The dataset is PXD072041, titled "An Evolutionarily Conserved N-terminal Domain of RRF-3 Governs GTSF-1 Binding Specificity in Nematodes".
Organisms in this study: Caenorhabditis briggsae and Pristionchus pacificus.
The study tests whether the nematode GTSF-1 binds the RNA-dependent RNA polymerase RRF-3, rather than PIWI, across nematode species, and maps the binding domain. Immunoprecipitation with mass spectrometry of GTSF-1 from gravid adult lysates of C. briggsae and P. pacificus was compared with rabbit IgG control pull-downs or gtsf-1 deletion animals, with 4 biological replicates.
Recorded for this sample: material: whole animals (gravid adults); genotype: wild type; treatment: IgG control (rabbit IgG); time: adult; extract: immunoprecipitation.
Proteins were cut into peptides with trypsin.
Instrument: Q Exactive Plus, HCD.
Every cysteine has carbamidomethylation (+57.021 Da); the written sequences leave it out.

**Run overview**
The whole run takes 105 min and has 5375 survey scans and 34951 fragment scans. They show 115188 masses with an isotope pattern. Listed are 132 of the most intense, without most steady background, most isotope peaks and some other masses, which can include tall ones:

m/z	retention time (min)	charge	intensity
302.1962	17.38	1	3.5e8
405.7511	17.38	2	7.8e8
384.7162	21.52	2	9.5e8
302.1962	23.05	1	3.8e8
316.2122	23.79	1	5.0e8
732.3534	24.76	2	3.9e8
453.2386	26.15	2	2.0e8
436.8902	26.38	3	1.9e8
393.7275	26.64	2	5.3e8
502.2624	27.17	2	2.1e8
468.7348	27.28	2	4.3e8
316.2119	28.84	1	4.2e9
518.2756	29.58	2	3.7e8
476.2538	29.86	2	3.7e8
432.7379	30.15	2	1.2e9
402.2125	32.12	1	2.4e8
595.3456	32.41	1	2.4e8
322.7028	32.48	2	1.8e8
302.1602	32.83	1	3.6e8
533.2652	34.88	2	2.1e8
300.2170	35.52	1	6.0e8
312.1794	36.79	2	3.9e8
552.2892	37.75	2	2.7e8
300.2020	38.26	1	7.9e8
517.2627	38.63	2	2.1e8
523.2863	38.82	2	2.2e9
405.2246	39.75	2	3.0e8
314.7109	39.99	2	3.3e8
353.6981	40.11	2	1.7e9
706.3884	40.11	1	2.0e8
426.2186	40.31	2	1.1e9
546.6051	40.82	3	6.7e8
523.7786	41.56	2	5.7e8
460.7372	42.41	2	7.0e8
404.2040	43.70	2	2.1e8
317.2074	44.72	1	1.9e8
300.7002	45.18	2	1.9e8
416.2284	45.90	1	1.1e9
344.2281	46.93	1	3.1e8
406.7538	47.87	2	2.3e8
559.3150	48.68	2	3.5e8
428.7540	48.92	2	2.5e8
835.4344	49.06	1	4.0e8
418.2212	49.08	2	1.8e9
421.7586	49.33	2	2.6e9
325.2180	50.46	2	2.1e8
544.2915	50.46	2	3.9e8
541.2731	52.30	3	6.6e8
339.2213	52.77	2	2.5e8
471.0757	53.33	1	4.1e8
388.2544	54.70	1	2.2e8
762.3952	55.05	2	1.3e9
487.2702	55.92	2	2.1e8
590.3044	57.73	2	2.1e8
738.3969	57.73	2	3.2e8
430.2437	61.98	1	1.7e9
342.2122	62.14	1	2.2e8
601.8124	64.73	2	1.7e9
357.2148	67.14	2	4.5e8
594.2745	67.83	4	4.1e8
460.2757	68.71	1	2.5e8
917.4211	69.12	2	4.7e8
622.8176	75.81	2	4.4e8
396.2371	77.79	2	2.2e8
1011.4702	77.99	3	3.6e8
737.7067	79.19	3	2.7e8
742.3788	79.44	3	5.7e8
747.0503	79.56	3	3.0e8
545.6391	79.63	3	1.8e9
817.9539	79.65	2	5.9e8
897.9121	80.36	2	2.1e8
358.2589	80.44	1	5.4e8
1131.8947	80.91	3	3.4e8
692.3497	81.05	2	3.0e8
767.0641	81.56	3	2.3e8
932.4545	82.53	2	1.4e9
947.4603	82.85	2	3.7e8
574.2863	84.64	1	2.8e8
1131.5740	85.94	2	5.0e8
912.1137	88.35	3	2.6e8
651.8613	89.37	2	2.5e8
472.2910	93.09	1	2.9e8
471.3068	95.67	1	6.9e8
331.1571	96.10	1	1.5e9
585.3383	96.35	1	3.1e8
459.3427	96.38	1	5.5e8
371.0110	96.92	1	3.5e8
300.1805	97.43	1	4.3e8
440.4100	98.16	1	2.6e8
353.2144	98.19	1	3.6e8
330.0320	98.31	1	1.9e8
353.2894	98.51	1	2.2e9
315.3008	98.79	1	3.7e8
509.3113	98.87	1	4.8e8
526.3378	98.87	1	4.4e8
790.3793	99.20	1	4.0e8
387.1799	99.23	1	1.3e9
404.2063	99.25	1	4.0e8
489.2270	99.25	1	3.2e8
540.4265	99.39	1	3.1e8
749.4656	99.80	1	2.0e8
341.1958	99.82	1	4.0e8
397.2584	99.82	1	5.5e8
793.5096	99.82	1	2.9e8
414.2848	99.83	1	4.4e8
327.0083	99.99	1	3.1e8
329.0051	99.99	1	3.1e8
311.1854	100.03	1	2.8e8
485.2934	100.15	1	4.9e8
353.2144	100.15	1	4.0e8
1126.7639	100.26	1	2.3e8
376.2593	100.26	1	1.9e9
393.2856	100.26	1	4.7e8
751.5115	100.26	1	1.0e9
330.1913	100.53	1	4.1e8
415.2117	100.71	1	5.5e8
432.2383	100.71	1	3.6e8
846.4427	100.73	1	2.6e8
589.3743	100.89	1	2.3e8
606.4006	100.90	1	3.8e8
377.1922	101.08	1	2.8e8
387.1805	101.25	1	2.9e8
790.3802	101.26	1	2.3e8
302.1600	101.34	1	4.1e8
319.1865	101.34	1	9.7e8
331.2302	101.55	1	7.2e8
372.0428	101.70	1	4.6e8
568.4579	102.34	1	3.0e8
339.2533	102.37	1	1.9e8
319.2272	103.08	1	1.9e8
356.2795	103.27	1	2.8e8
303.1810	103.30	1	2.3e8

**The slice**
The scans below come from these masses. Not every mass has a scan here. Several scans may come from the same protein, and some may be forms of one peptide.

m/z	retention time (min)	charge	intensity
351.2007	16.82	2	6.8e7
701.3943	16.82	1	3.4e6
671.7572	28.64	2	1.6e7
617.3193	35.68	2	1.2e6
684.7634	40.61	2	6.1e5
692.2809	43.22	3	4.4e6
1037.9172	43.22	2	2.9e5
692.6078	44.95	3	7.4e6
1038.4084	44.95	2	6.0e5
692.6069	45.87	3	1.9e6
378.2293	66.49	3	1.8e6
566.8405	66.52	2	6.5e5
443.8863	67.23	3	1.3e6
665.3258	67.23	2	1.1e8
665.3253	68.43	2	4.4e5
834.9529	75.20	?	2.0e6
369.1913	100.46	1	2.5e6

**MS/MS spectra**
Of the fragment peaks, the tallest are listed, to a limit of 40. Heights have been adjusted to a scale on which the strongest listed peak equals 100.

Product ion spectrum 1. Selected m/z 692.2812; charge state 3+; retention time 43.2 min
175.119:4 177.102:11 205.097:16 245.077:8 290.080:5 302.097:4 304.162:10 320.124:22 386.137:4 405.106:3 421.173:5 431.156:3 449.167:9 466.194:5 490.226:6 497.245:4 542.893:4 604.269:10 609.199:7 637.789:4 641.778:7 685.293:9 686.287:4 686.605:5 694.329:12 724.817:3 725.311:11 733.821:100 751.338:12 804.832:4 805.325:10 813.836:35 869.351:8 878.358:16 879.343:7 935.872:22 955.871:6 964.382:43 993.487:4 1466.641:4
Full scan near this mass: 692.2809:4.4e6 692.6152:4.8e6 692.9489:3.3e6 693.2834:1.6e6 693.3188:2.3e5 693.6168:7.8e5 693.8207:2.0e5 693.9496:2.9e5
Best match: FGDECPSCENKFNGEER (prob. 99%)
Source protein: Vit-6 (WBGene00278499, A0A2A6BXK3, Pristionchus pacificus)
What each peak is: 175.119 = y1 +R, 304.162 = y2 +E, 490.226 = y4 +GE, 604.269 = y5 +N, 751.338 = y6 +F, 497.245 = y8²⁺ +NK, 641.778 = y10²⁺ +CE, 685.293 = y11²⁺ +S, 1466.641 = y12 +P, 733.821 = y12²⁺, 813.836 = y13²⁺ +C, 878.358 = y14²⁺ +E, 935.872 = y15²⁺ +D, 964.382 = y16²⁺ +G, 205.097 = b2 +FG, 320.124 = b3 +D, 449.167 = b4 +E, 609.199 = b5 +C, 724.817 = y12-H2O²⁺, 725.311 = y12-NH3²⁺, 804.832 = y13-H2O²⁺, 805.325 = y13-NH3²⁺, 869.351 = y14-H2O²⁺, 955.871 = y16-NH3²⁺, 431.156 = b4-H2O, 177.102 = a2, 421.173 = a4, 686.605 = p-NH3³⁺, 245.077 = internal DE, 290.080 = internal EC, 302.097 = internal GDE, 405.106 = internal DEC

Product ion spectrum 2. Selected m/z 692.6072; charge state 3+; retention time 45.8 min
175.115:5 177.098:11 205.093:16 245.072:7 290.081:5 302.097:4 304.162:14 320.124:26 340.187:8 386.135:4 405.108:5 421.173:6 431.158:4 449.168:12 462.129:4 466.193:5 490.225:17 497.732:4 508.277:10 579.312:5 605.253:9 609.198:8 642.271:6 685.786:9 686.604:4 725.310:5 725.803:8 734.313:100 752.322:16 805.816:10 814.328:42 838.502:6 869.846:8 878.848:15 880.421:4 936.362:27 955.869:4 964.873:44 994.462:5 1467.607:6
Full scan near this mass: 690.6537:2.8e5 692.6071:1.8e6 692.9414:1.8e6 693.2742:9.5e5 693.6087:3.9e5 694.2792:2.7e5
Relative to scan 1, the neutral mass is about 0.98 Da heavier. The peaks in common include that scan's b3, b4, b5, y2 and y4. Moved by the same mass, divided by the ion's charge: that scan's y5 to 605.253, y6 to 752.322, y8²⁺ to 497.732, y10²⁺ to 642.271, y11²⁺ to 685.786.
Best match: FGDECPSCENKFN(deam)GEER (prob. 99%)
Source protein: Vit-6 (WBGene00278499, A0A2A6BXK3, Pristionchus pacificus)
What each peak is: 304.162 = y2 +ER, 490.225 = y4 +GE, 605.253 = y5 +N(deam), 752.322 = y6 +F, 880.421 = y7 +K, 994.462 = y8 +N, 497.732 = y8²⁺, 642.271 = y10²⁺ +CE, 685.786 = y11²⁺ +S, 1467.607 = y12 +P, 734.313 = y12²⁺, 814.328 = y13²⁺ +C, 878.848 = y14²⁺ +E, 936.362 = y15²⁺ +D, 964.873 = y16²⁺ +G, 320.124 = b3 +FGD, 449.168 = b4 +E, 609.198 = b5 +C, 725.310 = y12-H2O²⁺, 725.803 = y12-NH3²⁺, 805.816 = y13-NH3²⁺, 869.846 = y14-H2O²⁺, 955.869 = y16-H2O²⁺, 431.158 = b4-H2O, 421.173 = a4, 686.604 = p-H2O³⁺, 290.081 = internal EC, 302.097 = internal GDE, 405.108 = internal DEC, 462.129 = internal GDEC

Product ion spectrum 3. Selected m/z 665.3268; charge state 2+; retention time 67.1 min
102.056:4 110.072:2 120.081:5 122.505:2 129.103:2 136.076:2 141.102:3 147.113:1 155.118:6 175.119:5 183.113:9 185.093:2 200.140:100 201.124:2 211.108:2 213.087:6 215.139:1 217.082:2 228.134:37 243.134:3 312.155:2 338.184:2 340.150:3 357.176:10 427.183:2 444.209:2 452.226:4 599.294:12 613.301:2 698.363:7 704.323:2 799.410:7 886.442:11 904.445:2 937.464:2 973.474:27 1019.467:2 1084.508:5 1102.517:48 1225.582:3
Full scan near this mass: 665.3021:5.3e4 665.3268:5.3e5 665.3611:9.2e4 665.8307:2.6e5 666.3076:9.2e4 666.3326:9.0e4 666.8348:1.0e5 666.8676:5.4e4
Best match: NIESSTVFNYR (prob. 99%)
Source protein: Vit-6 (WBGene00278499, A0A2A6BXK3, Pristionchus pacificus)
What each peak is: 175.119 = y1 +R, 338.184 = y2 +Y, 452.226 = y3 +N, 599.294 = y4 +F, 698.363 = y5 +V, 799.410 = y6 +T, 886.442 = y7 +S, 973.474 = y8 +S, 1102.517 = y9 +E, 228.134 = b2 +NI, 357.176 = b3 +E, 444.209 = b4 +S, 1084.508 = y9-H2O, 211.108 = b2-NH3, 340.150 = b3-NH3, 427.183 = b4-NH3, 200.140 = a2, 183.113 = internal TV-H2O, 201.124 = internal TV, 215.139 = internal IE-CO, 217.082 = internal ES, 243.134 = internal IE, 102.056 = immonium E, 120.081 = immonium F, 136.076 = immonium Y

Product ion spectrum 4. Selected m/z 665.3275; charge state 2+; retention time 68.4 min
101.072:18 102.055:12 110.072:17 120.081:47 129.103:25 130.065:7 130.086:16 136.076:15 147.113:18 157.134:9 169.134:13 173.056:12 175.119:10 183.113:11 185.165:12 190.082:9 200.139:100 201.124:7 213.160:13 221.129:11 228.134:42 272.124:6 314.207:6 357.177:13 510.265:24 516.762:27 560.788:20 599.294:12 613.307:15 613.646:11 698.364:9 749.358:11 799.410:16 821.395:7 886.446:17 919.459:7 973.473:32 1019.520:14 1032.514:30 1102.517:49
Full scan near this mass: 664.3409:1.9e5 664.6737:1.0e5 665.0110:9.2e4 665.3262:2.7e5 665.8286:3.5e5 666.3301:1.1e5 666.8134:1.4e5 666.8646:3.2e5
Same precursor as scan 3. Shared peaks include that scan's b3, y1, y4, y5, y6, y7, y8 and y9.
Best match: NIESSTVFNYR (prob. 99%)
Source protein: Vit-6 (WBGene00278499, A0A2A6BXK3, Pristionchus pacificus)
What each peak is: 175.119 = y1 +R, 599.294 = y4 +FNY, 698.364 = y5 +V, 799.410 = y6 +T, 886.446 = y7 +S, 973.473 = y8 +S, 1102.517 = y9 +E, 228.134 = b2 +NI, 357.177 = b3 +E, 200.139 = a2, 183.113 = internal TV-H2O, 201.124 = internal TV, 102.055 = immonium E, 120.081 = immonium F, 136.076 = immonium Y

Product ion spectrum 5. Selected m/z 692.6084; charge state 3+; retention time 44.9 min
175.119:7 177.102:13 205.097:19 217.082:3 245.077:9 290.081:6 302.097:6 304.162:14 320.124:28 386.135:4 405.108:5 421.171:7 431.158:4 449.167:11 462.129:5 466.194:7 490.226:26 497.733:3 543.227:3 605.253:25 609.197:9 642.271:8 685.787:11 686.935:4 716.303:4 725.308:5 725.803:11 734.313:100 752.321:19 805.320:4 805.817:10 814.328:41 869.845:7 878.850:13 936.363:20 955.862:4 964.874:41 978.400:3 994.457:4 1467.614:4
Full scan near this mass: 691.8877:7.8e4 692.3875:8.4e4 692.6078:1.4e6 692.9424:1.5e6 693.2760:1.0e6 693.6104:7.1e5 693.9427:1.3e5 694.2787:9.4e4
Same precursor as scan 2. Shared peaks include scan 2's y10²⁺, y11²⁺, y12, y12²⁺, y13²⁺, y14²⁺, y15²⁺ and y16²⁺.
Best match: FGDECPSCENKFN(deam)GEER (prob. 99%)
Source protein: Vit-6 (WBGene00278499, A0A2A6BXK3, Pristionchus pacificus)
What each peak is: 175.119 = y1 +R, 304.162 = y2 +E, 490.226 = y4 +GE, 605.253 = y5 +N(deam), 752.321 = y6 +F, 994.457 = y8 +NK, 497.733 = y8²⁺, 642.271 = y10²⁺ +CE, 685.787 = y11²⁺ +S, 1467.614 = y12 +P, 734.313 = y12²⁺, 814.328 = y13²⁺ +C, 878.850 = y14²⁺ +E, 936.363 = y15²⁺ +D, 964.874 = y16²⁺ +G, 205.097 = b2 +FG, 320.124 = b3 +D, 449.167 = b4 +E, 609.197 = b5 +C, 725.308 = y12-H2O²⁺, 725.803 = y12-NH3²⁺, 805.320 = y13-H2O²⁺, 805.817 = y13-NH3²⁺, 869.845 = y14-H2O²⁺, 955.862 = y16-H2O²⁺, 431.158 = b4-H2O, 177.102 = a2, 421.171 = a4, 686.935 = p-NH3³⁺, 217.082 = internal DE-CO, 245.077 = internal DE, 290.081 = internal EC, 302.097 = internal GDE, 405.108 = internal DEC, 462.129 = internal GDEC, 716.303 = internal PSCENK

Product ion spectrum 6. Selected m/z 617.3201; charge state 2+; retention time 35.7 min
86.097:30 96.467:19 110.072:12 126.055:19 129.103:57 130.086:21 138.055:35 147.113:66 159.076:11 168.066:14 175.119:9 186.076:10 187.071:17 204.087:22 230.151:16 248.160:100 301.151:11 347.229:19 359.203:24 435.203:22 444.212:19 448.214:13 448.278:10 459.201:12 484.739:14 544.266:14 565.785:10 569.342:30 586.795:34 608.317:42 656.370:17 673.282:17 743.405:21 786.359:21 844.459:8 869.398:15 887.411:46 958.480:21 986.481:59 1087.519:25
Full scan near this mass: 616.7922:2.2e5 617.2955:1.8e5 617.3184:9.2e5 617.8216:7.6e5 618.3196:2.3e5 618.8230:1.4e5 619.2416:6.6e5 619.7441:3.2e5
Best match: (ac)-REESEITVTK (prob. 55%)
Source protein: Vit-6 (WBGene00278499, A0A2A6BXK3, Pristionchus pacificus), if the peptide is right
What each peak is: 147.113 = y1 +K, 248.160 = y2 +T, 347.229 = y3 +V, 448.278 = y4 +T, 673.282 = b5, 786.359 = b6 +I, 887.411 = b7 +T, 444.212 = b7²⁺, 986.481 = b8 +V, 1087.519 = b9 +T, 544.266 = b9²⁺, 129.103 = y1-H2O, 130.086 = y1-NH3, 230.151 = y2-H2O, 869.398 = b7-H2O, 435.203 = b7-H2O²⁺, 484.739 = b8-H2O²⁺, 958.480 = a8, 608.317 = p-H2O²⁺, 86.097 = immonium L/I

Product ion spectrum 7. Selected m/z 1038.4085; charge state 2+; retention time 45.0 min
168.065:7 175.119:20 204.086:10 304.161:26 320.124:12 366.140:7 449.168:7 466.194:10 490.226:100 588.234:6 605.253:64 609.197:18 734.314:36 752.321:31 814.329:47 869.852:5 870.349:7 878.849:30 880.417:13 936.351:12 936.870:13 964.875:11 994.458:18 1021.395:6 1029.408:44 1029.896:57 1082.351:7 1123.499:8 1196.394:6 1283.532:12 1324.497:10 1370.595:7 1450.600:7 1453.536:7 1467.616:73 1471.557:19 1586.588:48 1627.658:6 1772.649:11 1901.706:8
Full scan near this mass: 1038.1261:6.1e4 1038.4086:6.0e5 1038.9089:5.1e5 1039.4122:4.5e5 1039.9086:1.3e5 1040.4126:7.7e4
The same neutral mass as scan 5, in a different charge state and at about the same time. The peaks in common include scan 5's y5, y6, y8, y12, y12²⁺, y13²⁺, y14²⁺ and y16²⁺.
Best match: FGDECPSCENKFN(deam)GEER (prob. 99%)
Source protein: Vit-6 (WBGene00278499, A0A2A6BXK3, Pristionchus pacificus)
What each peak is: 175.119 = y1 +R, 304.161 = y2 +E, 490.226 = y4 +GE, 605.253 = y5 +N(deam), 752.321 = y6 +F, 880.417 = y7 +K, 994.458 = y8 +N, 1123.499 = y9 +E, 1283.532 = y10 +C, 1467.616 = y12 +PS, 734.314 = y12²⁺, 1627.658 = y13 +C, 814.329 = y13²⁺, 878.849 = y14²⁺ +E, 964.875 = y16²⁺ +GD, 320.124 = b3 +FGD, 449.168 = b4 +E, 609.197 = b5 +C, 1082.351 = b9, 1196.394 = b10 +N, 1324.497 = b11 +K, 1471.557 = b12 +F, 1586.588 = b13 +N(deam), 1772.649 = b15 +GE, 1901.706 = b16 +E, 1450.600 = y12-NH3, 869.852 = y14-H2O²⁺, 1029.408 = p-H2O²⁺, 1029.896 = p-NH3²⁺, 870.349 = y14-H2O²⁺ M+1

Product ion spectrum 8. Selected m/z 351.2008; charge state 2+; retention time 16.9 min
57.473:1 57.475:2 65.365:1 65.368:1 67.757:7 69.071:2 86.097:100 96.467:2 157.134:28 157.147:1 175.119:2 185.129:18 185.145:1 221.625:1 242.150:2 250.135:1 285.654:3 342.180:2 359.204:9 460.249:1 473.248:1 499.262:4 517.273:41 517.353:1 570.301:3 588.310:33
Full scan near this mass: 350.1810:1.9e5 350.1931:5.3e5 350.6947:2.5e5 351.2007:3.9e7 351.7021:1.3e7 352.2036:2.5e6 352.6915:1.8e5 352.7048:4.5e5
Best match: IAGTPSR (prob. 90%)
Source protein: Vit-6 (WBGene00278499, A0A2A6BXK3, Pristionchus pacificus)
What each peak is: 175.119 = y1 +R, 359.204 = y3 +PS, 460.249 = y4 +T, 517.273 = y5 +G, 588.310 = y6 +A, 185.129 = b2 +IA, 242.150 = b3 +G, 342.180 = y3-NH3, 221.625 = y4-H2O²⁺, 499.262 = y5-H2O, 250.135 = y5-H2O²⁺, 570.301 = y6-H2O, 285.654 = y6-H2O²⁺, 157.134 = a2, 86.097 = immonium L/I

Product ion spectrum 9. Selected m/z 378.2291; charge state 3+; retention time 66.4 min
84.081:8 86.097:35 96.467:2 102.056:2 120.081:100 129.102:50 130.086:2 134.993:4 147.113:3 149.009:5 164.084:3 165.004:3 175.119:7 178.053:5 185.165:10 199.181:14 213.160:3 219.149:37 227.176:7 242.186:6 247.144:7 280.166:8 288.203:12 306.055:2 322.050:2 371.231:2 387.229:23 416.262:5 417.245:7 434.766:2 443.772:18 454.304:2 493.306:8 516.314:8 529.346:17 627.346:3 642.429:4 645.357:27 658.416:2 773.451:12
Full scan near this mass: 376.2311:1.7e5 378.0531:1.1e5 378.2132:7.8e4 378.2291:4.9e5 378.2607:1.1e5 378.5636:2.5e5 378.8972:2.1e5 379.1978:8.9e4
Best match: FVIKEVELR (prob. 99%)
Source protein: Vit-6 (WBGene00278499, A0A2A6BXK3, Pristionchus pacificus)
What each peak is: 175.119 = y1 +R, 288.203 = y2 +L, 417.245 = y3 +E, 516.314 = y4 +V, 645.357 = y5 +E, 773.451 = y6 +K, 387.229 = y6²⁺, 443.772 = y7²⁺ +I, 493.306 = y8²⁺ +V, 247.144 = b2 +FV, 627.346 = y5-H2O, 434.766 = y7-H2O²⁺, 219.149 = a2, 185.165 = internal VI-CO, 213.160 = internal VI, 242.186 = internal IK, 371.231 = internal IKE, 84.081 = immonium K-NH3, 86.097 = immonium L/I, 102.056 = immonium E, 120.081 = immonium F

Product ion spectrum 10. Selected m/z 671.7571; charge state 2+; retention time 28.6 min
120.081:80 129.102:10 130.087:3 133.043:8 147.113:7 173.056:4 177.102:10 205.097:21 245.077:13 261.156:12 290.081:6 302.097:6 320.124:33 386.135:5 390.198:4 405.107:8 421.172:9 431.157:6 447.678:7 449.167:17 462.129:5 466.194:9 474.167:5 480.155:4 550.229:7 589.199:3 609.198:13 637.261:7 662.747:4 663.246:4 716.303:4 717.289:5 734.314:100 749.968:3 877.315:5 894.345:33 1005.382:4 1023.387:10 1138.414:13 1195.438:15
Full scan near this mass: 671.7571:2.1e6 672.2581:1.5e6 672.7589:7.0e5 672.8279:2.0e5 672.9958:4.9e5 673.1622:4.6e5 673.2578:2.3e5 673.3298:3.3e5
Against scan 1, this peptide measures about 732.32 Da lighter. Shared peaks include that scan's b2, b3, b4 and b5. Moved by the same mass, divided by the ion's charge: scan 1's y12 to 734.314 (y6 here), y13²⁺ to 447.678 (y7²⁺ here).
Best match: FGDECPSCENK (prob. 99%)
Source protein: Vit-6 (WBGene00278499, A0A2A6BXK3, Pristionchus pacificus)
What each peak is: 147.113 = y1 +K, 261.156 = y2 +N, 390.198 = y3 +E, 550.229 = y4 +C, 637.261 = y5 +S, 734.314 = y6 +P, 894.345 = y7 +C, 447.678 = y7²⁺, 1023.387 = y8 +E, 1138.414 = y9 +D, 1195.438 = y10 +G, 205.097 = b2 +FG, 320.124 = b3 +D, 449.167 = b4 +E, 609.198 = b5 +C, 129.102 = y1-H2O, 130.087 = y1-NH3, 716.303 = y6-H2O, 717.289 = y6-NH3, 877.315 = y7-NH3, 1005.382 = y8-H2O, 431.157 = b4-H2O, 177.102 = a2, 421.172 = a4, 662.747 = p-H2O²⁺, 663.246 = p-NH3²⁺, 173.056 = internal GD, 245.077 = internal DE, 290.081 = internal EC, 302.097 = internal GDE, 405.107 = internal DEC, 462.129 = internal GDEC, 474.167 = internal ECPS, 120.081 = immonium F, 133.043 = immonium C(cam)

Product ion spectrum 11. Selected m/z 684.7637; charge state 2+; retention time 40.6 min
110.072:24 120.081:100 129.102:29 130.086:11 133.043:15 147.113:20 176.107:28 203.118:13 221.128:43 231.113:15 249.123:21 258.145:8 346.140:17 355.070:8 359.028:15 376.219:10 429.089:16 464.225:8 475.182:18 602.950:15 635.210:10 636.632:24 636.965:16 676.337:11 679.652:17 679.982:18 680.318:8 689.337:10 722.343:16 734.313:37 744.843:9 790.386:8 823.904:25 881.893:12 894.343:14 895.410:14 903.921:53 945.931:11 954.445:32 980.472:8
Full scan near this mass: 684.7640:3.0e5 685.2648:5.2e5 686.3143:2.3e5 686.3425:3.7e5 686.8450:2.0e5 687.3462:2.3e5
Against scan 10, this peptide measures about 26.01 Da heavier. Recurring here: scan 10's y1, y6 and y7. Moved by the same mass: scan 10's b2 to 231.113, b3 to 346.140, b4 to 475.182, b5 to 635.210.
Best match: (+26)-FGDECPSCENK (prob. 85%)
Source protein: Vit-6 (WBGene00278499, A0A2A6BXK3, Pristionchus pacificus)
What each peak is: 147.113 = y1 +K, 734.313 = y6, 894.343 = y7 +C, 231.113 = b2 +(+26)-FG, 346.140 = b3 +D, 475.182 = b4 +E, 635.210 = b5 +C, 129.102 = y1-H2O, 130.086 = y1-NH3, 203.118 = a2, 120.081 = immonium F, 133.043 = immonium C(cam)

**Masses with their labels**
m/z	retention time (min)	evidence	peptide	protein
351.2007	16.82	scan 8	IAGTPSR	Vit-6 (A0A2A6BXK3)
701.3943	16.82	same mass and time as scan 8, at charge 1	IAGTPSR	Vit-6 (A0A2A6BXK3)
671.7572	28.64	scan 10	FGDECPSCENK	Vit-6 (A0A2A6BXK3)
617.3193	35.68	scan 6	(ac)-REESEITVTK (uncertain)	Vit-6 (A0A2A6BXK3), if the peptide is right
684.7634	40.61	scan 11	(+26)-FGDECPSCENK	Vit-6 (A0A2A6BXK3)
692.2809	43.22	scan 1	FGDECPSCENKFNGEER	Vit-6 (A0A2A6BXK3)
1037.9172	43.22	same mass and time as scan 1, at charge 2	FGDECPSCENKFNGEER	Vit-6 (A0A2A6BXK3)
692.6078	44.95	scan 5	FGDECPSCENKFN(deam)GEER	Vit-6 (A0A2A6BXK3)
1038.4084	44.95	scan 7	FGDECPSCENKFN(deam)GEER	Vit-6 (A0A2A6BXK3)
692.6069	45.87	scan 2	FGDECPSCENKFN(deam)GEER	Vit-6 (A0A2A6BXK3)
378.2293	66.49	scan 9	FVIKEVELR	Vit-6 (A0A2A6BXK3)
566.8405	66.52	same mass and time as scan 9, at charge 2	FVIKEVELR	Vit-6 (A0A2A6BXK3)
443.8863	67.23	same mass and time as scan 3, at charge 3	NIESSTVFNYR	Vit-6 (A0A2A6BXK3)
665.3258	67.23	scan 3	NIESSTVFNYR	Vit-6 (A0A2A6BXK3)
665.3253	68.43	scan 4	NIESSTVFNYR	Vit-6 (A0A2A6BXK3)
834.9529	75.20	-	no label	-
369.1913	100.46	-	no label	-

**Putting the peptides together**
- Scans 1, 2, 3, 4, 5, 7, 8, 9, 10 and 11: 5 peptides of Vit-6 (WBGene00278499, A0A2A6BXK3, Pristionchus pacificus). These scans cover residues 249-292 of its 1720 residues. Scan 6 may belong here too.